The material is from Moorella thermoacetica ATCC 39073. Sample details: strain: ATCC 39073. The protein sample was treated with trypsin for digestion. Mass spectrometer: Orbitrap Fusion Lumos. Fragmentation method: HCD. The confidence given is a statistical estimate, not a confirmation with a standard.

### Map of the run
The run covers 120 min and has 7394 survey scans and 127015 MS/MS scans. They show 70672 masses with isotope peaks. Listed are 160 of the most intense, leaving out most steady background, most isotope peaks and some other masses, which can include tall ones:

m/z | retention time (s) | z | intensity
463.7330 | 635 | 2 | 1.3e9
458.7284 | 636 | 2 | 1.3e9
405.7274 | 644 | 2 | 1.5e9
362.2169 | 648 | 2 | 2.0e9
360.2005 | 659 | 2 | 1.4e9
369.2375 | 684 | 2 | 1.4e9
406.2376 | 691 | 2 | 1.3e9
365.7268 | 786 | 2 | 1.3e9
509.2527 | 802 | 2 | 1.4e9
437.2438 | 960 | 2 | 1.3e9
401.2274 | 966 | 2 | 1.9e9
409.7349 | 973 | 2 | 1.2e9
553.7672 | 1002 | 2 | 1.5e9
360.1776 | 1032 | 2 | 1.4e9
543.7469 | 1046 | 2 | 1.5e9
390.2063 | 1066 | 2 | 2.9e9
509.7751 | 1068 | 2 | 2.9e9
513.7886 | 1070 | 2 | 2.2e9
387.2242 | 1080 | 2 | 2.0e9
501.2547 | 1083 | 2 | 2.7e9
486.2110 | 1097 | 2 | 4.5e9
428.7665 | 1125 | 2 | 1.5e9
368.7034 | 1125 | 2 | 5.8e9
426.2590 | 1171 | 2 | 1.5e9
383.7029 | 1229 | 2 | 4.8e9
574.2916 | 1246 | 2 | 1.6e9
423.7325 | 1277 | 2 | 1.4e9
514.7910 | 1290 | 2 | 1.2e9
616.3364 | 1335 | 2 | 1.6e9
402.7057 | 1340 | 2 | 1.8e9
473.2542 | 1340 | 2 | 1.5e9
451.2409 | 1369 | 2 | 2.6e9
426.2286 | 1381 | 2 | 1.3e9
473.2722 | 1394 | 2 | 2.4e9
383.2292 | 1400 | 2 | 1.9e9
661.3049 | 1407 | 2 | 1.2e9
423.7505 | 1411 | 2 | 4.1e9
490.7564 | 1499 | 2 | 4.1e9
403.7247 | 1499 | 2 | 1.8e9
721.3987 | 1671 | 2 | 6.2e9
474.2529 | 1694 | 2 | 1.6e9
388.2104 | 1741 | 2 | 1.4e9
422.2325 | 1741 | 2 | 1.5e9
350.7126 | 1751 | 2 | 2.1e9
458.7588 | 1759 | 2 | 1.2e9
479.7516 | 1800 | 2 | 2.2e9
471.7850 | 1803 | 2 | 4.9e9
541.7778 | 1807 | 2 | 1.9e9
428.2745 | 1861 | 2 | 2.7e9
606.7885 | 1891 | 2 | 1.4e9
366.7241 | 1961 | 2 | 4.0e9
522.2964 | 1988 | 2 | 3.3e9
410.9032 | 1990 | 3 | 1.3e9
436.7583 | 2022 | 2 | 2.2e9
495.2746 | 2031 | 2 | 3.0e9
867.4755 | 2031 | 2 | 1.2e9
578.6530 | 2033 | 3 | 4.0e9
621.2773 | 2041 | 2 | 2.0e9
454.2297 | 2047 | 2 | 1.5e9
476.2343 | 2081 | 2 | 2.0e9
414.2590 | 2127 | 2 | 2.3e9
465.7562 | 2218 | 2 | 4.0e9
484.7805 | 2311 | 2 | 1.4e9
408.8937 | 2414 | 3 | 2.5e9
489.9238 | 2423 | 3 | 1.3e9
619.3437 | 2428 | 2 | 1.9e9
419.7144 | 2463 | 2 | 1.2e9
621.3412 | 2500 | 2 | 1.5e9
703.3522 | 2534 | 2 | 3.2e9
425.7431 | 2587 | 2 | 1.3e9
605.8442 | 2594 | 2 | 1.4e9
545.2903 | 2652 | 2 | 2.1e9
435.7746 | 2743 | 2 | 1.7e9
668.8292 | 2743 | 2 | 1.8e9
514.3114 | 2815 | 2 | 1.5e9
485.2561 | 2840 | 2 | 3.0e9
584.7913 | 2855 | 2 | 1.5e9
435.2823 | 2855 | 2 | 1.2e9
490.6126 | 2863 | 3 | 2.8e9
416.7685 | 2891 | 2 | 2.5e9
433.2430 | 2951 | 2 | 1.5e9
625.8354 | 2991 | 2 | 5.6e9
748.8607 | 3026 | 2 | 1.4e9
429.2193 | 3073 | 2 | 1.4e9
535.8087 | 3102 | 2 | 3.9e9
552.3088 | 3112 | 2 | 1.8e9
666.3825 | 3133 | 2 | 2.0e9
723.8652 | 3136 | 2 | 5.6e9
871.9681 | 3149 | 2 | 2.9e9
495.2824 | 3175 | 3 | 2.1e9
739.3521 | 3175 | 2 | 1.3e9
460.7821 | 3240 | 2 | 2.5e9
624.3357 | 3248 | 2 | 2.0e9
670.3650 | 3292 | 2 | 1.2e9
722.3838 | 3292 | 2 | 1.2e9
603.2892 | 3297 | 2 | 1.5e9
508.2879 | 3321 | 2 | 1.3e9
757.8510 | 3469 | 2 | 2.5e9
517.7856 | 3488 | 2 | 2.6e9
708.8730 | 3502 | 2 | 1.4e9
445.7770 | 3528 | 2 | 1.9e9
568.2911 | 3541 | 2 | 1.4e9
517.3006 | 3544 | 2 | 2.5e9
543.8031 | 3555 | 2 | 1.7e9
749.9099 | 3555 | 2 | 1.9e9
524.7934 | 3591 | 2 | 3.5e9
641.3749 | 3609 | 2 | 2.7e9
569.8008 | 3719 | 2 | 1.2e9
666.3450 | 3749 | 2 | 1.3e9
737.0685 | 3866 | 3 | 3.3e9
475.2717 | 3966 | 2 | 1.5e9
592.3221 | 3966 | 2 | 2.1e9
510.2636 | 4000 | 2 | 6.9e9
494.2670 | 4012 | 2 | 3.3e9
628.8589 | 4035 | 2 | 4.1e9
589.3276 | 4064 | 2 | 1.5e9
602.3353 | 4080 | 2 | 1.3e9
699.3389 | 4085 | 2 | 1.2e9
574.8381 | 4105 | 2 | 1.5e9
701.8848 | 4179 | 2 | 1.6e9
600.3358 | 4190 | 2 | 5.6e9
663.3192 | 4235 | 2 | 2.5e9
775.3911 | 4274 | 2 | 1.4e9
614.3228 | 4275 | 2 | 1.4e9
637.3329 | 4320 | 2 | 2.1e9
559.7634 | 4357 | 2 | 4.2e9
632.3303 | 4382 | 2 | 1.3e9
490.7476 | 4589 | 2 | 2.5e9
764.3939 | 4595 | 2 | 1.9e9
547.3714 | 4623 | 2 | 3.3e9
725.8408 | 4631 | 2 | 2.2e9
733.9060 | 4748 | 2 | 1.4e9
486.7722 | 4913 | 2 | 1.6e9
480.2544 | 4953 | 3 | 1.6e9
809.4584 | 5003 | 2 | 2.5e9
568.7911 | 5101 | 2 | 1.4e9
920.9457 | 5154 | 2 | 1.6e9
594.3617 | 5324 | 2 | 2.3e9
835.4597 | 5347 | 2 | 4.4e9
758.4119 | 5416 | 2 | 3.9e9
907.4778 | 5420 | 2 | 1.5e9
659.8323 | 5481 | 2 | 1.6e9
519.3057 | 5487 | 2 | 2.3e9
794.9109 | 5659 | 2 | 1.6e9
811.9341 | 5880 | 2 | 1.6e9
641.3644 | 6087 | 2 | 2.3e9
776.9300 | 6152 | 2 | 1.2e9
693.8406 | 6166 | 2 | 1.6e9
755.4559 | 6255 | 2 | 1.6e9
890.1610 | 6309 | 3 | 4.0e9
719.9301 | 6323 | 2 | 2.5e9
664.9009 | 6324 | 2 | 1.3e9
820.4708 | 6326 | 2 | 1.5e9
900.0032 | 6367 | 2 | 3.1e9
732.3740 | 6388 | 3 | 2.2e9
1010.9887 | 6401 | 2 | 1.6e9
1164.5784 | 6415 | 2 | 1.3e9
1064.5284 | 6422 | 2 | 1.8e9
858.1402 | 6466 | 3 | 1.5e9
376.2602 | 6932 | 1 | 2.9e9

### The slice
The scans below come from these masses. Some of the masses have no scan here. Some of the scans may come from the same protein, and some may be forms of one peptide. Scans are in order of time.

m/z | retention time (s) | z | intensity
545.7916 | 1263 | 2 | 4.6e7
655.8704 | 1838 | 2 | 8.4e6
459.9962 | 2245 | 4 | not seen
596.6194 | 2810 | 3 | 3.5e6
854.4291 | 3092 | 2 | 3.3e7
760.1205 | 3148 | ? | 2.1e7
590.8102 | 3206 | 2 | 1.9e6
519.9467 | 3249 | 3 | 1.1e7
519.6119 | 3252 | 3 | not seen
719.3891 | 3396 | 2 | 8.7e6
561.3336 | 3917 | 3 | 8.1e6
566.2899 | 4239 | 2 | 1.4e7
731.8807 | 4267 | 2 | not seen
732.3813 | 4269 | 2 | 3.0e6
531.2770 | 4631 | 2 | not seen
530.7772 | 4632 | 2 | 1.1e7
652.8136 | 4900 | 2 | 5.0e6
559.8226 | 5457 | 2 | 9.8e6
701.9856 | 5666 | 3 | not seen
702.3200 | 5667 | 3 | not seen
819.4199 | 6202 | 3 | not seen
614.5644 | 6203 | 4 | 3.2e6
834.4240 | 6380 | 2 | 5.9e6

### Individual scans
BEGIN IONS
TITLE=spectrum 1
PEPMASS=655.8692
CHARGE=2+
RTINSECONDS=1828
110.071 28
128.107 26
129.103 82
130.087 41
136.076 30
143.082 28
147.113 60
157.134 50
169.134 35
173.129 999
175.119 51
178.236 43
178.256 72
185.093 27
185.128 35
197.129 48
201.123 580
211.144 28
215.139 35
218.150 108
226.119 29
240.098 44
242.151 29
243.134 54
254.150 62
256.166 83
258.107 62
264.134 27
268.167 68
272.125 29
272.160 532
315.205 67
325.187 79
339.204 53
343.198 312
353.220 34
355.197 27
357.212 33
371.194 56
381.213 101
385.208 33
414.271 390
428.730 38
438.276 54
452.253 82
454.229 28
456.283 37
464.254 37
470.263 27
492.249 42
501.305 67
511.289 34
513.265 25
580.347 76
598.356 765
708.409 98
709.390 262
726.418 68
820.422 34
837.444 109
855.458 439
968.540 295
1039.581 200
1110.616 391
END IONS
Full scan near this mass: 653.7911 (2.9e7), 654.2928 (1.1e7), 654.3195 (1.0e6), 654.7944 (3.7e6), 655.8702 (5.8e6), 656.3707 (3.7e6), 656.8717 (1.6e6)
Likeliest peptide: TVAAIEQPSPVAK
Chance of being right: 99%
From: Glycoside hydrolase 15-related protein (Moth_0651, Q2RKR0)
Labelled peaks: y1+ +K = 147.113, y2+ +A = 218.150, y4+ +PV = 414.271, y5+ +S = 501.305, y6+ +P = 598.356, y7+ +Q = 726.418, y8+ +E = 855.458, y9+ +I = 968.540, y10+ +A = 1039.581, y11+ +A = 1110.616, b2+ +TV = 201.123, b3+ +A = 272.160, b4+ +A = 343.198, b5+ +I = 456.283, y1-H2O+ = 129.103, y1-NH3+ = 130.087, y6-H2O+ = 580.347, y7-H2O+ = 708.409, y7-NH3+ = 709.390, y7-NH3++ = 355.197, y8-H2O+ = 837.444, y10-H2O++ = 511.289, b3-H2O+ = 254.150, b4-H2O+ = 325.187, b5-H2O+ = 438.276, a2+ = 173.129, a4+ = 315.205, internal AA = 143.082, internal AI-CO = 157.134, internal PV-CO = 169.134, internal PS = 185.093, internal AI = 185.128, internal PV = 197.129, internal IE-CO = 215.139, internal QP = 226.119, internal EQ-H2O = 240.098, internal VAA = 242.151, internal IE = 243.134, internal AAI = 256.166, internal EQ = 258.107, internal PVA = 268.167, internal IEQ = 371.194, internal PSPV = 381.213, internal AAIE = 385.208, internal PSPVA = 452.253

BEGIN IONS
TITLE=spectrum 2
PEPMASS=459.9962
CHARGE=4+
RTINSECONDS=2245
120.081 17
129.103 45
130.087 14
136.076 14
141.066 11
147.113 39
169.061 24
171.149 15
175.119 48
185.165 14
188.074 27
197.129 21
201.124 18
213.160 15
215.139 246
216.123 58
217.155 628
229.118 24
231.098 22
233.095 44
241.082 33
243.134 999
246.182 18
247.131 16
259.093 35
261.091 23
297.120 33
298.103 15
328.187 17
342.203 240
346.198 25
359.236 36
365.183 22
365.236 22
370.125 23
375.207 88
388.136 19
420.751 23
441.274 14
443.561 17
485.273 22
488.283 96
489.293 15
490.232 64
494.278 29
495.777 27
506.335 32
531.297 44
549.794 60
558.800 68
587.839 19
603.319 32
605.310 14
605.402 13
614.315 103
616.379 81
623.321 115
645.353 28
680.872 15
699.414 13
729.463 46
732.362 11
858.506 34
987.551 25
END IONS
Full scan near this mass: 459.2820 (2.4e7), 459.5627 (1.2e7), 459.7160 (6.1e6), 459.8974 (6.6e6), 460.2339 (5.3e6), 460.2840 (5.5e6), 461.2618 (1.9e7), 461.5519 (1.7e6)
Likeliest peptide: EYIAADLAGPHGEKPIR
Chance of being right: 90%
From: Glycoside hydrolase 15-related protein (Moth_0651, Q2RKR0)
Labelled peaks: y1+ +R = 175.119, y6+ = 699.414, y9++ +GPH = 495.777, y10++ +A = 531.297, y11++ +L = 587.839, y12++ +D = 645.353, y13++ +A = 680.872, Y immonium = 136.076
Probably co-isolated: MEEEELKEAIR, 3+, precursor 459.56. Ions: b2+ = 261.091, y4+ = 488.283, y5+ = 616.379, y6+ = 729.463, y7+ = 858.506, y8+ = 987.551

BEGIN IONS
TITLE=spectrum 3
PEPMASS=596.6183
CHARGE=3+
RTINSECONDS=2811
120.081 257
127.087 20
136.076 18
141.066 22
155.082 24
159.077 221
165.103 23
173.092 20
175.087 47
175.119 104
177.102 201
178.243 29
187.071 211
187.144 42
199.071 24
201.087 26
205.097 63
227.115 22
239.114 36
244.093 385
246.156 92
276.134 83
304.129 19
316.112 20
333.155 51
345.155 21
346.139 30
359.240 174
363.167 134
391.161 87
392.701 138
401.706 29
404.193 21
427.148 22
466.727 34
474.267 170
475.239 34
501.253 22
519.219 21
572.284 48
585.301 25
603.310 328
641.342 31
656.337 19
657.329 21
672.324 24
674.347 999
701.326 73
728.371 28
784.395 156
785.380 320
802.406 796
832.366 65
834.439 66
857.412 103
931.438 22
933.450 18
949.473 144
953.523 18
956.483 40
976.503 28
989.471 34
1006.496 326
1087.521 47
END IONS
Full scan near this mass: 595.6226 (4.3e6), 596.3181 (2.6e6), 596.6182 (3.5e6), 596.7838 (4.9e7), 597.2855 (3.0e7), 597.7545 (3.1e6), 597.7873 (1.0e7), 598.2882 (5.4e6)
Likeliest peptide: RPNTTSAEVMEAYYR
Chance of being right: 90%
From: Glycoside hydrolase 15-related protein (Moth_0651, Q2RKR0)
Labelled peaks: y1+ +R = 175.119, y3+ +YY = 501.253, y4+ +A = 572.284, y5+ +E = 701.326, y6+ +M = 832.366, y7+ +V = 931.438, b6+ = 657.329, b7+ +A = 728.371, b8+ +E = 857.412, b9+ +V = 956.483, b10+ +M = 1087.521, Y immonium = 136.076
Probably co-isolated: DAGFQAEDIAR, 2+, precursor 596.78. Ions: b2+ = 187.071, b3+ = 244.093, y2+ = 246.156, y3+ = 359.240, b4+ = 391.161, y4+ = 474.267, b5+ = 519.219, y5+ = 603.310, y6+ = 674.347, y7+ = 802.406, y8+ = 949.473, y9+ = 1006.496

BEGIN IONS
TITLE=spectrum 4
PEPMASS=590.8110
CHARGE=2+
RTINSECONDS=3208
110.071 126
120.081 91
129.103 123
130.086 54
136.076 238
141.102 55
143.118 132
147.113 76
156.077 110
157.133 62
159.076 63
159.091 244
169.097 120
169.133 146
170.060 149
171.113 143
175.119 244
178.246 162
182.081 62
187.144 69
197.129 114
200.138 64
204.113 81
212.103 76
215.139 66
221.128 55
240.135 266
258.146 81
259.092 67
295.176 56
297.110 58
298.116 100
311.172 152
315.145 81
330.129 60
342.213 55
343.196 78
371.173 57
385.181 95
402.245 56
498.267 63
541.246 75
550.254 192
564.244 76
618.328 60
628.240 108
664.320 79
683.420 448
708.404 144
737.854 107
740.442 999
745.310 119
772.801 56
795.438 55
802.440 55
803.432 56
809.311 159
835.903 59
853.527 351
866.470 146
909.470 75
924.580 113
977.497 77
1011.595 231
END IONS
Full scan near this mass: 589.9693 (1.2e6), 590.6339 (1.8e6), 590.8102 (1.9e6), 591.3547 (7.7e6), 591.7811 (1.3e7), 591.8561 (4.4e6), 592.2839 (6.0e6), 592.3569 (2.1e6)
Likeliest peptide: WQASPIITGAH
Chance of being right: 90%
From: Glycoside hydrolase 15-related protein (Moth_0651, Q2RKR0)
Labelled peaks: y1+ +H = 156.077, y4+ +TGA = 385.181, y5+ +I = 498.267, y7+ +PI = 708.404, y8+ +S = 795.438, y9+ +A = 866.470, b2+ +WQ = 315.145, y10-NH3+ = 977.497, b2-NH3+ = 298.116, H immonium = 110.071, W immonium = 159.091

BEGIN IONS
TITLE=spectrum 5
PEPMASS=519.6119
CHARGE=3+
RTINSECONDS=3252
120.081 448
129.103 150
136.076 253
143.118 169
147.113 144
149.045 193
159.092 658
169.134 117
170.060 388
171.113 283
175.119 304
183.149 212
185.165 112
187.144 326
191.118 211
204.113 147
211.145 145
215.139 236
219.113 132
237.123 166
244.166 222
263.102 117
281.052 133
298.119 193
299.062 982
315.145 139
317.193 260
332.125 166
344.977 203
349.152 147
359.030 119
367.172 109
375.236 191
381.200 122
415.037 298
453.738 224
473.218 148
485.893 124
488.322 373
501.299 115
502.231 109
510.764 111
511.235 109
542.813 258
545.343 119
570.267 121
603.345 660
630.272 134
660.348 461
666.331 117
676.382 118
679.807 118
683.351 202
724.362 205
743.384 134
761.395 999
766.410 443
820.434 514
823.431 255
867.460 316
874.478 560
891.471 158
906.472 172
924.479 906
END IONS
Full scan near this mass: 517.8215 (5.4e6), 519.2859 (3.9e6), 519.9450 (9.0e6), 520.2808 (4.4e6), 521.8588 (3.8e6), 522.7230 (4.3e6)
Compared with scan 4, this peptide measures about 376.21 Da heavier. Shared peaks include that scan's b2+. Shifted by that mass: that scan's y4+ to 761.395 (y7+ here), y5+ to 874.478 (y8+ here).
Likeliest peptide: WQASPIITGAHTFK
Chance of being right: 99%
From: Glycoside hydrolase 15-related protein (Moth_0651, Q2RKR0)
Labelled peaks: y1+ +K = 147.113, y6+ = 660.348, y7+ +T = 761.395, y7++ = 381.200, y8+ +I = 874.478, y10++ +PI = 542.813, b2+ +WQ = 315.145, b4+ +AS = 473.218, b5+ +P = 570.267, b6+ +I = 683.351, y1-H2O+ = 129.103, y7-H2O+ = 743.384, b2-NH3+ = 298.119, b6-NH3+ = 666.331, internal TGAH = 367.172, F immonium = 120.081, W immonium = 159.092

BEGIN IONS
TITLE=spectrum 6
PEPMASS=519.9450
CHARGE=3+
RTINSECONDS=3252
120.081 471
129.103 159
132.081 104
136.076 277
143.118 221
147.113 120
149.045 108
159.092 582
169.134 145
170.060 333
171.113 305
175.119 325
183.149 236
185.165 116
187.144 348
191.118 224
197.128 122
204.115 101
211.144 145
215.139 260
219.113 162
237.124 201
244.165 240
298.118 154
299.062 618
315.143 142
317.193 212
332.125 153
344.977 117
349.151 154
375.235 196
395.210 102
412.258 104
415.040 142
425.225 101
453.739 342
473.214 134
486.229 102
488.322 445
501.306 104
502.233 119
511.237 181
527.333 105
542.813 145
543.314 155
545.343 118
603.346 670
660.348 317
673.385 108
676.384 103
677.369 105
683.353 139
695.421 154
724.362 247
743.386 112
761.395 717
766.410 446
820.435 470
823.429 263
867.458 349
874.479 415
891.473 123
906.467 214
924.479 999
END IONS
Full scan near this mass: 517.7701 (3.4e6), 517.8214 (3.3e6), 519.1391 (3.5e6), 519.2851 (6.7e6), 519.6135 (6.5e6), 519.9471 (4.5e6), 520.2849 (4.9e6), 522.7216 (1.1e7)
Likeliest peptide: WQASPIITGAHTFK via the M+1 peak
Chance of being right: 90%
From: Glycoside hydrolase 15-related protein (Moth_0651, Q2RKR0)
Labelled peaks: y1+ +K = 147.113, y6+ = 660.348, y7+ +T = 761.395, y8+ +I = 874.479, y10++ +PI = 542.813, b2+ +WQ = 315.143, b4+ +AS = 473.214, b6+ +PI = 683.353, y1-H2O+ = 129.103, y7-H2O+ = 743.386, y13-NH3++ = 677.369, b2-NH3+ = 298.118, F immonium = 120.081, W immonium = 159.092, y10++ iso1 = 543.314

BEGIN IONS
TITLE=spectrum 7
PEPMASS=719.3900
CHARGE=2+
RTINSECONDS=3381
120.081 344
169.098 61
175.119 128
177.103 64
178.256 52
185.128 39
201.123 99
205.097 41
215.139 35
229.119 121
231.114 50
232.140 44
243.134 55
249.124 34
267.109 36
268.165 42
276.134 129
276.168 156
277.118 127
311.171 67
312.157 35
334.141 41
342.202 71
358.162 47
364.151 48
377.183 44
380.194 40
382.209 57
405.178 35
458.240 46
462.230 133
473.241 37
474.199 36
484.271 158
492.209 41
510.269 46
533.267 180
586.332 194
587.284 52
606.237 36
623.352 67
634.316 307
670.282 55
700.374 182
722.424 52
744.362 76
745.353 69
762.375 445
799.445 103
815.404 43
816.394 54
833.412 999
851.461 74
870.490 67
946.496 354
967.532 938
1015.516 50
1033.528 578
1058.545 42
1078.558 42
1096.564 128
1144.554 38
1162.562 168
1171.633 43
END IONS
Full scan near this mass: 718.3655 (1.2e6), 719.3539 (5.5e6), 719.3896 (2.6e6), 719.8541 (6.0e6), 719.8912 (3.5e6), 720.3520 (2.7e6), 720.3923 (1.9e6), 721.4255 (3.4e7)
Likeliest peptide: LDIEPAVNPVSQR
Chance of being right: 99%
From: Glycoside hydrolase 15-related protein (Moth_0651, Q2RKR0)
Labelled peaks: y1+ +R = 175.119, y5+ = 586.332, y6+ +N = 700.374, y7+ +V = 799.445, y8+ +A = 870.490, y9+ +P = 967.532, y9++ = 484.271, b2+ +LD = 229.119, b3+ +I = 342.202, y10-H2O+ = 1078.558, a2+ = 201.123, internal PAV = 268.165, internal VNP = 311.171, internal DIE = 358.162, internal PAVN = 382.209

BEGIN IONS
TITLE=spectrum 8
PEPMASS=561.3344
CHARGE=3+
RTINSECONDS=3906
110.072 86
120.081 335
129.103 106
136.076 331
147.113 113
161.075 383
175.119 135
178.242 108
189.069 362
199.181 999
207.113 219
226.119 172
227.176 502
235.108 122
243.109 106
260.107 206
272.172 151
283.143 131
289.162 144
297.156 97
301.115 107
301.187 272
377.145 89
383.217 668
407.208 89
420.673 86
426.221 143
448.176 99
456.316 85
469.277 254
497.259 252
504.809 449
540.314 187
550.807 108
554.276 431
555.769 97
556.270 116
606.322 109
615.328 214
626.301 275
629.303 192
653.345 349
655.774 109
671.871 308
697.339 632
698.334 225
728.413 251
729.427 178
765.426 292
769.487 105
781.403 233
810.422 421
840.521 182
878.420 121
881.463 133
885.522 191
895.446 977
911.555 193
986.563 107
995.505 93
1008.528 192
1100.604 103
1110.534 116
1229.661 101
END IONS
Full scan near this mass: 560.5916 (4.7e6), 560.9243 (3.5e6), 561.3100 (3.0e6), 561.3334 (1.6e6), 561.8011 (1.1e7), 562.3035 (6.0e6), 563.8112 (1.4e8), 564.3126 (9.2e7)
Likeliest peptide: LIILENTGVDTLKPR
Chance of being right: 99%
From: Glycoside hydrolase 15-related protein (Moth_0651, Q2RKR0)
Labelled peaks: y1+ +R = 175.119, y2+ +P = 272.172, y6+ = 729.427, y8+ +GV = 885.522, y9+ +T = 986.563, y10+ +N = 1100.604, y10++ = 550.807, y11++ +E = 615.328, y12++ +L = 671.871, y13++ +I = 728.413, b2+ +LI = 227.176, y11-H2O++ = 606.322, a2+ = 199.181
Probably co-isolated: ILNQVFTMR, 2+, precursor 561.31. Ions: y3+ = 407.208, b4+ = 469.277, y4+ = 554.276, y5+ = 653.345, y6+ = 781.403, y7+ = 895.446, y8+ = 1008.528

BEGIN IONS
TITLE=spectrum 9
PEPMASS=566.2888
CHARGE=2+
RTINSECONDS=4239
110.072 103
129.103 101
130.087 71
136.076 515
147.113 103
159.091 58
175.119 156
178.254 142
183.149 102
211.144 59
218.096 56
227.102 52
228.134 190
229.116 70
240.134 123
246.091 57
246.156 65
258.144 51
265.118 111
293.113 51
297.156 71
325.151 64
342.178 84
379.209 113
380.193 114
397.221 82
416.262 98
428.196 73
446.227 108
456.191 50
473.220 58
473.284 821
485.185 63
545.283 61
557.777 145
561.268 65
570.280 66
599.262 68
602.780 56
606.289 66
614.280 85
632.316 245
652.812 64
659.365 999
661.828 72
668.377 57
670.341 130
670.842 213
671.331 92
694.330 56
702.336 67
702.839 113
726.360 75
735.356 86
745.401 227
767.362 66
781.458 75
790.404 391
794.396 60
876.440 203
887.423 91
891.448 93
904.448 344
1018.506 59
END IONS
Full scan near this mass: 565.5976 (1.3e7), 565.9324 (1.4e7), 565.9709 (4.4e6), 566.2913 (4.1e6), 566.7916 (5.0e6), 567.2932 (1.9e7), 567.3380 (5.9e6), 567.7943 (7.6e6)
Likeliest peptide: GGLNMWGGIAR
Chance of being right: 99%
From: Glycoside hydrolase 15-related protein (Moth_0651, Q2RKR0)
Labelled peaks: y1+ +R = 175.119, y2+ +A = 246.156, y4+ +GI = 416.262, y5+ +G = 473.284, y6+ +W = 659.365, y7+ +M = 790.404, y8+ +N = 904.448, b3+ +GGL = 228.134, b4+ +N = 342.178, b5+ +M = 473.220, y8-NH3+ = 887.423, b4-NH3+ = 325.151, b5-NH3+ = 456.191, prec-NH3++ = 557.777, internal NM-CO = 218.096, internal NM = 246.091, W immonium = 159.091

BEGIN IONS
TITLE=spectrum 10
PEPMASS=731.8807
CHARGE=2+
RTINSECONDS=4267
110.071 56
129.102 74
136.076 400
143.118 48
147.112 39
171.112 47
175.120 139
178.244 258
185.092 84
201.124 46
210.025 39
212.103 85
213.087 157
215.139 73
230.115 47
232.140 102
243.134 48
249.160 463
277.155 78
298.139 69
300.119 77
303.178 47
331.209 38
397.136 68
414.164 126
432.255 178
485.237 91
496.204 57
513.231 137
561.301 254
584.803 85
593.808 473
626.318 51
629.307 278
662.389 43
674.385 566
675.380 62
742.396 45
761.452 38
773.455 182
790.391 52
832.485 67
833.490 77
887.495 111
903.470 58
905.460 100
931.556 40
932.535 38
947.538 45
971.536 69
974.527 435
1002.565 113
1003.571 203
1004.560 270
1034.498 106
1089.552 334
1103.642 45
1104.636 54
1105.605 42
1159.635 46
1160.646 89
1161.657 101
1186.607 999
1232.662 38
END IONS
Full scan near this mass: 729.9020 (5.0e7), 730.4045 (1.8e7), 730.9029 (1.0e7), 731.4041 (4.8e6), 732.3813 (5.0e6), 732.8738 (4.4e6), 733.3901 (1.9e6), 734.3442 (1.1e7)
Likeliest peptide: YLPDSNVLETVGR
Chance of being right: 99%
From: Glycoside hydrolase 15-related protein (Moth_0651, Q2RKR0)
Labelled peaks: y1+ +R = 175.120, y2+ +G = 232.140, y3+ +V = 331.209, y4+ +T = 432.255, y5+ +E = 561.301, y6+ +L = 674.385, y7+ +V = 773.455, y8+ +N = 887.495, y9+ +S = 974.527, y10+ +D = 1089.552, y11+ +P = 1186.607, y11++ = 593.808, b2+ +YL = 277.155, y11-H2O++ = 584.803, a2+ = 249.160, internal PD-CO = 185.092, internal TV = 201.124, internal PD = 213.087, internal LE-CO = 215.139, internal LE = 243.134, internal PDS = 300.119, internal PDSN = 414.164, internal PDSNV = 513.231, internal PDSNVL = 626.318, Y immonium = 136.076
Probably co-isolated: VSEIEYIPPEMR, 2+, precursor 731.87. Ions: y5+ = 629.307, y6+ = 742.396, y7+ = 905.460, y8+ = 1034.498

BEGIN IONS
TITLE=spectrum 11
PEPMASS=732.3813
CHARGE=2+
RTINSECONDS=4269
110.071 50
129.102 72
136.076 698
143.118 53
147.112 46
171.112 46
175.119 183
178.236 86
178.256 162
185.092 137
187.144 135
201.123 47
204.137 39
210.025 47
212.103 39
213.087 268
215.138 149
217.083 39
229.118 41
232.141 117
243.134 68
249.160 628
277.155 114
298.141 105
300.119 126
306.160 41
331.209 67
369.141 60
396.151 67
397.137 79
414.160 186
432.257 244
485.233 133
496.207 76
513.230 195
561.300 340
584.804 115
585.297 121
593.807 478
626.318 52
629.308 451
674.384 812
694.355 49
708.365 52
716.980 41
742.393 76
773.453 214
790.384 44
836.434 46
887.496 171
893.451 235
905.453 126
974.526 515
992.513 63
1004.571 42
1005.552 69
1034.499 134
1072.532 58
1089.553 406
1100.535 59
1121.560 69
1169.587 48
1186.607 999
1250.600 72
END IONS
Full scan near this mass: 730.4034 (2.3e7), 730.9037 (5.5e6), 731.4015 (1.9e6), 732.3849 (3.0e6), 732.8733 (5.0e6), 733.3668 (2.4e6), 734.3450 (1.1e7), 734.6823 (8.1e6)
Likeliest peptide: YLPDSNVLETVGR via the M+1 peak
Chance of being right: 99%
From: Glycoside hydrolase 15-related protein (Moth_0651, Q2RKR0)
Labelled peaks: y1+ +R = 175.119, y2+ +G = 232.141, y3+ +V = 331.209, y4+ +T = 432.257, y5+ +E = 561.300, y6+ +L = 674.384, y7+ +V = 773.453, y8+ +N = 887.496, y9+ +S = 974.526, y10+ +D = 1089.553, y11+ +P = 1186.607, y11++ = 593.807, b2+ +YL = 277.155, y10-NH3+ = 1072.532, y11-NH3+ = 1169.587, y11-H2O++ = 584.804, y11-NH3++ = 585.297, a2+ = 249.160, internal PD-CO = 185.092, internal TV = 201.123, internal PD = 213.087, internal LE-CO = 215.138, internal LE = 243.134, internal PDS = 300.119, internal PDSN = 414.160, internal PDSNV = 513.230, internal PDSNVL = 626.318, Y immonium = 136.076

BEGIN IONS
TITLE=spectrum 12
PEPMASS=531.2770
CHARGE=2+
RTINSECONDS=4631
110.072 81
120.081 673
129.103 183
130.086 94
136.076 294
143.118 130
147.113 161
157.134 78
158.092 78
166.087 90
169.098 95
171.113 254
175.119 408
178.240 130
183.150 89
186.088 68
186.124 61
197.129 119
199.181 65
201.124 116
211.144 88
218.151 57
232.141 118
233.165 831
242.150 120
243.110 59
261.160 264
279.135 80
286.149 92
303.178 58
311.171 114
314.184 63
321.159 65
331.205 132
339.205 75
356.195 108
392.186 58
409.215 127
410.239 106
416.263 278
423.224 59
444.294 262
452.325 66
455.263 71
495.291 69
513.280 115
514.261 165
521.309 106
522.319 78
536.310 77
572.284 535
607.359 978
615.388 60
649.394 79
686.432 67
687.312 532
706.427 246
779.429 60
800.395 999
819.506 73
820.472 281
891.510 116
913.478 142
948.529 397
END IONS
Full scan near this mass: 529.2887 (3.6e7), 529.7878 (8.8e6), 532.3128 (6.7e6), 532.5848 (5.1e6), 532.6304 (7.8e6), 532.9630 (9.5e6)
Likeliest peptide: FLLDYAYR via the M+1 peak
Chance of being right: 99%
From: Glycoside hydrolase 15-related protein (Moth_0651, Q2RKR0)
Labelled peaks: y1+ +R = 175.119, y4+ +YAY = 572.284, y5+ +D = 687.312, y6+ +L = 800.395, y7+ +L = 913.478, b2+ +FL = 261.160, y1-NH3+ = 158.092, y2-NH3+ = 321.159, a2+ = 233.165, F immonium = 120.081, Y immonium = 136.076

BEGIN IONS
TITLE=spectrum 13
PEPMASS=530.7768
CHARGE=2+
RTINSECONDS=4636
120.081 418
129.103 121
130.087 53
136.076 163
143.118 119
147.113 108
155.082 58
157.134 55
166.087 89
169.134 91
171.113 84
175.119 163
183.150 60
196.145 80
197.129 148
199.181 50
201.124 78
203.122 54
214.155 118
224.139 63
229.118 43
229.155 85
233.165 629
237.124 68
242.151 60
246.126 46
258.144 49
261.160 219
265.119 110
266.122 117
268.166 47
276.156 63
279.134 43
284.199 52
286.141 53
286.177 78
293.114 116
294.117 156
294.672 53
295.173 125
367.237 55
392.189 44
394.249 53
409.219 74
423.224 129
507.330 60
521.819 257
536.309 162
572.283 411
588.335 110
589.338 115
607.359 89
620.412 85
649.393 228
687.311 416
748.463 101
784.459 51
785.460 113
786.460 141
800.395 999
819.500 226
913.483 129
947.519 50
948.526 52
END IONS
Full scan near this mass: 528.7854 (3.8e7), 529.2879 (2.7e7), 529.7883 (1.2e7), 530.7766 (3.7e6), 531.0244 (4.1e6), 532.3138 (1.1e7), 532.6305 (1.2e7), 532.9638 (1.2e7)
Likeliest peptide: FLLDYAYR
Chance of being right: 99%
From: Glycoside hydrolase 15-related protein (Moth_0651, Q2RKR0)
Labelled peaks: y1+ +R = 175.119, y3+ +AY = 409.219, y4+ +Y = 572.283, y5+ +D = 687.311, y6+ +L = 800.395, y7+ +L = 913.483, b2+ +FL = 261.160, a2+ = 233.165, internal LD-CO = 201.124, internal LD = 229.118, F immonium = 120.081, Y immonium = 136.076
Probably co-isolated: QLAVILFEK, 2+, precursor 530.82. Ions: y1+ = 147.113, b2+ = 242.151, y2+ = 276.156, y3+ = 423.224, y4+ = 536.309, y5+ = 649.393, y6+ = 748.463, y7+ = 819.500

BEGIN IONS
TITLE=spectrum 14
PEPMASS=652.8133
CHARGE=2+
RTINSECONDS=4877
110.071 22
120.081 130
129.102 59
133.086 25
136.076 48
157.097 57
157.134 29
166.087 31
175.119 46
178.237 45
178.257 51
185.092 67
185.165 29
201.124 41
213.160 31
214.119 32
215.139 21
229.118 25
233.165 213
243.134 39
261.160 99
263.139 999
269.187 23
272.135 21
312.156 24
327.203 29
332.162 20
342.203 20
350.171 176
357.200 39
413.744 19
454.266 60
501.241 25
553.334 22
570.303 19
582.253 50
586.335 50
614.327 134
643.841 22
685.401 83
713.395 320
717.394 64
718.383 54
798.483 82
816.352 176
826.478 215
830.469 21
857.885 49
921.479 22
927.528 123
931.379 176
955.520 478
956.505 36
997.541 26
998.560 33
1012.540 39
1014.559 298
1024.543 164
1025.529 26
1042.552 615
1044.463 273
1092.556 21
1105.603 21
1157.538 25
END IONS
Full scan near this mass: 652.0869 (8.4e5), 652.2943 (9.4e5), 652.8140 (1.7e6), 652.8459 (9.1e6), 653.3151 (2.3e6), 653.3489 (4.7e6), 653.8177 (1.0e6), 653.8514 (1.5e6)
Against scan 13, the neutral mass is about 244.07 Da heavier. Recurring here: that scan's b2+. Moved by the same mass: scan 13's y4+ to 816.352 (y6+ here), y5+ to 931.379 (y7+ here), y6+ to 1044.463 (y8+ here), y7+ to 1157.538 (y9+ here).
Likeliest peptide: FLLDYAYRED
Chance of being right: 99%
From: Glycoside hydrolase 15-related protein (Moth_0651, Q2RKR0)
Labelled peaks: y4+ = 582.253, y6+ +YA = 816.352, y7+ +D = 931.379, y8+ +L = 1044.463, y9+ +L = 1157.538, b2+ +FL = 261.160, a2+ = 233.165, internal LLD = 342.203, F immonium = 120.081, Y immonium = 136.076
Probably co-isolated: RDQTIVLESPF, 2+, precursor 652.85. Ions: y1+ = 166.087, y2+ = 263.139, b2+ = 272.135, y3+ = 350.171, b4+ = 501.241, b5+ = 614.327, b6+ = 713.395, b7+ = 826.478, b8+ = 955.520, b9+ = 1042.552

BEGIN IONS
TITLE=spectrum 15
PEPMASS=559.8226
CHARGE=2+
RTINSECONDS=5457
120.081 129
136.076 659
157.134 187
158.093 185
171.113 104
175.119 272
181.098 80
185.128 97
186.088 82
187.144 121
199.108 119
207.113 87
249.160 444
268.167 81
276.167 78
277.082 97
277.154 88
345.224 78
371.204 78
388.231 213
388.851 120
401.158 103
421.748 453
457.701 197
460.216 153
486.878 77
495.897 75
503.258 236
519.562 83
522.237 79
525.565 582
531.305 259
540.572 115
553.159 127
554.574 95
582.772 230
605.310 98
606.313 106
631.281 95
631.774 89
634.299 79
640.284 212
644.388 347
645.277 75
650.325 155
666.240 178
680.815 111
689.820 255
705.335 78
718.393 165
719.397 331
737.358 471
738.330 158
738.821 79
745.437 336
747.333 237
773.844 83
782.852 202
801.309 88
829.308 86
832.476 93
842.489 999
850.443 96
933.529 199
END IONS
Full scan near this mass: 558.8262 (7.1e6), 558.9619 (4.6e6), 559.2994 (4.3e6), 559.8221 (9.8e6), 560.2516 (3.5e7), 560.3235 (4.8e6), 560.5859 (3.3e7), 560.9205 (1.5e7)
Likeliest peptide: YLPTLWLGR
Chance of being right: 99%
From: Glycoside hydrolase 15-related protein (Moth_0651, Q2RKR0)
Labelled peaks: y1+ +R = 175.119, y3+ +LG = 345.224, y4+ +W = 531.305, y5+ +L = 644.388, y6+ +T = 745.437, y7+ +P = 842.489, y7++ = 421.748, b2+ +YL = 277.154, y1-NH3+ = 158.093, a2+ = 249.160, Y immonium = 136.076

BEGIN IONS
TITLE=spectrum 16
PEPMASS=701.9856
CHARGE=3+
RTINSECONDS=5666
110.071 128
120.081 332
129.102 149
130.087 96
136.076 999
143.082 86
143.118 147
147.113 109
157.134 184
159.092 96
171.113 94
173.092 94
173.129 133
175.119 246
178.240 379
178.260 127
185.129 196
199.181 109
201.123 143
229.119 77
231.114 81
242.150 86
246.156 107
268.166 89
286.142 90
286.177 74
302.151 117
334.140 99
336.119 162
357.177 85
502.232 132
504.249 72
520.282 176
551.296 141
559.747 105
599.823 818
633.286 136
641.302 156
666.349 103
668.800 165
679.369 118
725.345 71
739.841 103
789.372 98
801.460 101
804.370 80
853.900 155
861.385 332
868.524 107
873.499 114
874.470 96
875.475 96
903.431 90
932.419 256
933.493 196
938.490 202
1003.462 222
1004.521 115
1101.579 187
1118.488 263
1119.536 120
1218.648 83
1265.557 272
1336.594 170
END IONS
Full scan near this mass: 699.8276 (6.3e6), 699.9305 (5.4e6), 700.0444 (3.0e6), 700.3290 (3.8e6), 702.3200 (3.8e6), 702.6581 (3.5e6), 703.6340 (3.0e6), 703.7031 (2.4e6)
Likeliest peptide: DGYFTALAFDAAGYHEEAR
Chance of being right: 99%
From: Glycoside hydrolase 15-related protein (Moth_0651, Q2RKR0)
Labelled peaks: y1+ +R = 175.119, y2+ +A = 246.156, y5+ +HEE = 641.302, y6+ +Y = 804.370, y7+ +G = 861.385, y8+ +A = 932.419, y9+ +A = 1003.462, y9++ = 502.232, y10+ +D = 1118.488, y10++ = 559.747, y11+ +F = 1265.557, y11++ = 633.286, y12+ +A = 1336.594, y12++ = 668.800, y13++ +L = 725.345, b3+ +DGY = 336.119, internal AA = 143.082, internal AL-CO = 157.134, internal TA = 173.092, internal AL = 185.129, internal TAL-H2O = 268.166, internal TAL = 286.177, internal AFD = 334.140, H immonium = 110.071, F immonium = 120.081, Y immonium = 136.076

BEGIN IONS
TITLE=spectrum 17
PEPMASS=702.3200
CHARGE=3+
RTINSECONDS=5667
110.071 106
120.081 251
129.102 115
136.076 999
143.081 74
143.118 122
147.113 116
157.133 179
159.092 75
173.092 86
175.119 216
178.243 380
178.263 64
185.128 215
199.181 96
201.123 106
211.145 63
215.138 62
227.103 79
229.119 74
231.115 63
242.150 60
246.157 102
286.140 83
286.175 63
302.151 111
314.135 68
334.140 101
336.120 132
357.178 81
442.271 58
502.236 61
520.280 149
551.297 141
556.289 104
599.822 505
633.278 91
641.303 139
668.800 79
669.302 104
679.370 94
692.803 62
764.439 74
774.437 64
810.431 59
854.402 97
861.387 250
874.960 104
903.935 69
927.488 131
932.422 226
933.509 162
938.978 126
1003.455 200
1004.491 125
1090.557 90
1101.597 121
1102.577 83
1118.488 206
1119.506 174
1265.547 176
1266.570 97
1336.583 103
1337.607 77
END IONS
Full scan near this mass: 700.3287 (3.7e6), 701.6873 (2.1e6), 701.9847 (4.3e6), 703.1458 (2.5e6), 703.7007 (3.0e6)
Likeliest peptide: DGYFTALAFDAAGYHEEAR via the M+1 peak
Chance of being right: 99%
From: Glycoside hydrolase 15-related protein (Moth_0651, Q2RKR0)
Labelled peaks: y1+ +R = 175.119, y2+ +A = 246.157, y5+ +HEE = 641.303, y7+ +GY = 861.387, y8+ +A = 932.422, y9+ +A = 1003.455, y9++ = 502.236, y10+ +D = 1118.488, y11+ +F = 1265.547, y11++ = 633.278, y12+ +A = 1336.583, y12++ = 668.800, b3+ +DGY = 336.120, internal TAL = 286.175, internal AFD = 334.140, H immonium = 110.071, F immonium = 120.081, Y immonium = 136.076, y12++ iso1 = 669.302

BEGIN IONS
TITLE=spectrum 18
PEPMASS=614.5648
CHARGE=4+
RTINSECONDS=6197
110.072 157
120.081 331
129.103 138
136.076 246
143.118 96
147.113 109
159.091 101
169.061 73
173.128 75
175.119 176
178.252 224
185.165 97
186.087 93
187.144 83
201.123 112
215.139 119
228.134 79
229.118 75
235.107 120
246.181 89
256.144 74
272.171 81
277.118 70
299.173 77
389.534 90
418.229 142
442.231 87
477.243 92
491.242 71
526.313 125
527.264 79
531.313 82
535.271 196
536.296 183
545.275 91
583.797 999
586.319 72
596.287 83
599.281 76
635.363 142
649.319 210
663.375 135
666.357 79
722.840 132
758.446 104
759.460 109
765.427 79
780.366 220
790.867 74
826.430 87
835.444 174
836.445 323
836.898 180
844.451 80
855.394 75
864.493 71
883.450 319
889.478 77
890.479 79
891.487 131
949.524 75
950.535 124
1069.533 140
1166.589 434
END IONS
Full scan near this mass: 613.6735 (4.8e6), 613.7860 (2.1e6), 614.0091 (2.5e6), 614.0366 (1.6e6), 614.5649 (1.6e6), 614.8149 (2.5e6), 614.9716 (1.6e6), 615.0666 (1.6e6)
Likeliest peptide: GQGLQVTVLDFMPWGYHHLTR
Chance of being right: 99%
From: Glycoside hydrolase 15-related protein (Moth_0651, Q2RKR0)
Labelled peaks: y1+ +R = 175.119, y4+ +HLT = 526.313, y5+ +H = 663.375, y6+ +Y = 826.430, y7+ +G = 883.450, y7++ = 442.231, y8+ +W = 1069.533, y8++ = 535.271, y9+ +P = 1166.589, y9++ = 583.797, y9+++ = 389.534, y10++ +M = 649.319, y12++ +DF = 780.366, y13++ +L = 836.898, b2+ +GQ = 186.087, b2-NH3+ = 169.061, b7-H2O+ = 666.357, b8-H2O+ = 765.427, internal VT-CO = 173.128, internal LT-CO = 187.144, internal VT = 201.123, internal LT = 215.139, internal QV = 228.134, internal LD = 229.118, internal QGL = 299.173, H immonium = 110.072, F immonium = 120.081, Y immonium = 136.076, W immonium = 159.091
Probably co-isolated: RPAPNVAEIMNLIGDVK, 3+, precursor 613.01. Ions: y1+ = 147.113, y2+ = 246.181, y4+ = 418.229, y5+ = 531.313, b5+ = 536.296, b6+ = 635.363, y7+ = 758.446, b8+ = 835.444, y8+ = 889.478

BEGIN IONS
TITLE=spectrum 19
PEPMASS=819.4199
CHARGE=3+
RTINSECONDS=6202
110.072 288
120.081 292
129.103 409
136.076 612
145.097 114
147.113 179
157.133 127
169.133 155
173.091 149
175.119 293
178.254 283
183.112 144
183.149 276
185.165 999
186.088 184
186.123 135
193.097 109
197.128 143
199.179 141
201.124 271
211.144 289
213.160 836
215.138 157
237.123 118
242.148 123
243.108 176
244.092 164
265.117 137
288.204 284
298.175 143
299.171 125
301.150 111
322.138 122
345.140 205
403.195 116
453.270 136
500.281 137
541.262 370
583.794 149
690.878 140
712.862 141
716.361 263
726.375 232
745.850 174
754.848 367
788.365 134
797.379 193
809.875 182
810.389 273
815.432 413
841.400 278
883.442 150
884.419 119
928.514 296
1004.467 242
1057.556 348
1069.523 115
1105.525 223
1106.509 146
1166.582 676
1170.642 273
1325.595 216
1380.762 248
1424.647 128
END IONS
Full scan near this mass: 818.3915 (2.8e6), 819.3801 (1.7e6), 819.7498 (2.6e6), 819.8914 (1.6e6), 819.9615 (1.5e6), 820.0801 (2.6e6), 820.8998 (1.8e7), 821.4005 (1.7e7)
Likeliest peptide: GQGLQVTVLDFMPWGYHHLTR via the M+1 peak
Chance of being right: 70%
Lower-ranked matches: anything else, probability 30%
From: Glycoside hydrolase 15-related protein (Moth_0651, Q2RKR0), if the peptide is right
Labelled peaks: y1+ +R = 175.119, y7+ = 883.442, y8+ +W = 1069.523, y9+ +P = 1166.582, y9++ = 583.794, b2+ +GQ = 186.088, b3+ +G = 243.108, y3-H2O++ = 186.123, internal QGL = 299.171, H immonium = 110.072, F immonium = 120.081, Y immonium = 136.076

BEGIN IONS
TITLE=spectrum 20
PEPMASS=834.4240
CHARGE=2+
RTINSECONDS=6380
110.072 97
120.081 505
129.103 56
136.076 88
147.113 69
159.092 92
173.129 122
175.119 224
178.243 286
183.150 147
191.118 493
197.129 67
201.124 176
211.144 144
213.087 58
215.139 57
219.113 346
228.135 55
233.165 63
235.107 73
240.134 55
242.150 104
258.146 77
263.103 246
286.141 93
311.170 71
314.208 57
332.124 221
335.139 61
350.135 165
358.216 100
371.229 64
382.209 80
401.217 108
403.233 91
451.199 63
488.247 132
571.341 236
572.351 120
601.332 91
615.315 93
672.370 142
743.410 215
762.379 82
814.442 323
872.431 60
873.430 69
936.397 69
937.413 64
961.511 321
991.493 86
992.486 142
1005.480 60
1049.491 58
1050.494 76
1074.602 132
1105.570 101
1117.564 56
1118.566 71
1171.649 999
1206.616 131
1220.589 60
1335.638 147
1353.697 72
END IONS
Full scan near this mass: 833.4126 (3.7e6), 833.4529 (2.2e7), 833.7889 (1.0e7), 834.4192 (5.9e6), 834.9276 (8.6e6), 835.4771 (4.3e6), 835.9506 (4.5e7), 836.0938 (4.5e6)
Likeliest peptide: FDSFPLFAAALSPER
Chance of being right: 50%
Lower-ranked matches: FDSFPIFAAALSPER, probability 50%
I/L variants: identical fragment masses.
From: Glycoside hydrolase 15-related protein (Moth_0651, Q2RKR0)
Labelled peaks (top candidate): y1+ +R = 175.119, y3+ +PE = 401.217, y4+ +S = 488.247, y5+ +L = 601.332, y6+ +A = 672.370, y7+ +A = 743.410, y8+ +A = 814.442, y9+ +F = 961.511, y10+ +L = 1074.602, y11+ +P = 1171.649, b2+ +FD = 263.103, b3+ +S = 350.135, b3-H2O+ = 332.124, a2+ = 235.107, internal PL-CO = 183.150, internal FA-CO = 191.118, internal PL = 211.144, internal FA = 219.113, internal FPL = 358.216, F immonium = 120.081
Probably co-isolated: SLLFTLTQFPDIDR, 2+, precursor 833.45. Ions: b2+ = 201.124, b3+ = 314.208, y3+ = 403.233, y5+ = 615.315, y6+ = 762.379, y8+ = 991.493

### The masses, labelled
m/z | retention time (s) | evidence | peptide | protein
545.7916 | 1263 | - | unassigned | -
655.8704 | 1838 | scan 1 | TVAAIEQPSPVAK | Glycoside hydrolase 15-related protein (Q2RKR0)
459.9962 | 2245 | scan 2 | EYIAADLAGPHGEKPIR | Glycoside hydrolase 15-related protein (Q2RKR0)
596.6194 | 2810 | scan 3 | RPNTTSAEVMEAYYR | Glycoside hydrolase 15-related protein (Q2RKR0)
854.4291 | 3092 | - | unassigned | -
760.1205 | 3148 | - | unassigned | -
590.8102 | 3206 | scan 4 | WQASPIITGAH | Glycoside hydrolase 15-related protein (Q2RKR0)
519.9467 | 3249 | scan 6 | WQASPIITGAHTFK via the M+1 peak | Glycoside hydrolase 15-related protein (Q2RKR0)
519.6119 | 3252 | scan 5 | WQASPIITGAHTFK | Glycoside hydrolase 15-related protein (Q2RKR0)
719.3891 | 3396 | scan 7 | LDIEPAVNPVSQR | Glycoside hydrolase 15-related protein (Q2RKR0)
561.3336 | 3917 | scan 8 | LIILENTGVDTLKPR | Glycoside hydrolase 15-related protein (Q2RKR0)
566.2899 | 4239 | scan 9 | GGLNMWGGIAR | Glycoside hydrolase 15-related protein (Q2RKR0)
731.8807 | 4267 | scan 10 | YLPDSNVLETVGR | Glycoside hydrolase 15-related protein (Q2RKR0)
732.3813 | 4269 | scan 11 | YLPDSNVLETVGR via the M+1 peak | Glycoside hydrolase 15-related protein (Q2RKR0)
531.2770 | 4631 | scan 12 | FLLDYAYR via the M+1 peak | Glycoside hydrolase 15-related protein (Q2RKR0)
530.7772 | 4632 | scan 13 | FLLDYAYR | Glycoside hydrolase 15-related protein (Q2RKR0)
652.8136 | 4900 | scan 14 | FLLDYAYRED | Glycoside hydrolase 15-related protein (Q2RKR0)
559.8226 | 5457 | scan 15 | YLPTLWLGR | Glycoside hydrolase 15-related protein (Q2RKR0)
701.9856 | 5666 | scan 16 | DGYFTALAFDAAGYHEEAR | Glycoside hydrolase 15-related protein (Q2RKR0)
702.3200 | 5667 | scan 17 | DGYFTALAFDAAGYHEEAR via the M+1 peak | Glycoside hydrolase 15-related protein (Q2RKR0)
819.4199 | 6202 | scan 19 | GQGLQVTVLDFMPWGYHHLTR via the M+1 peak (uncertain) | Glycoside hydrolase 15-related protein (Q2RKR0), if the peptide is right
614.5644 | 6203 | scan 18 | GQGLQVTVLDFMPWGYHHLTR | Glycoside hydrolase 15-related protein (Q2RKR0)
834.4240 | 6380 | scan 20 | FDSFPLFAAALSPER (I or L uncertain) | Glycoside hydrolase 15-related protein (Q2RKR0)

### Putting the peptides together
- Scans 1, 2, 3, 4, 5, 6, 7, 8, 9, 10, 11, 12, 13, 14, 15, 16, 17, 18 and 20: 15 peptides of Glycoside hydrolase 15-related protein (Moth_0651, Q2RKR0). These scans cover residues 37-51, 57-118, 121-134, 216-230, 273-291, 321-337, 492-504, 511-521, 530-538 and 593-602 of its 602 residues. Scan 19 may belong here too.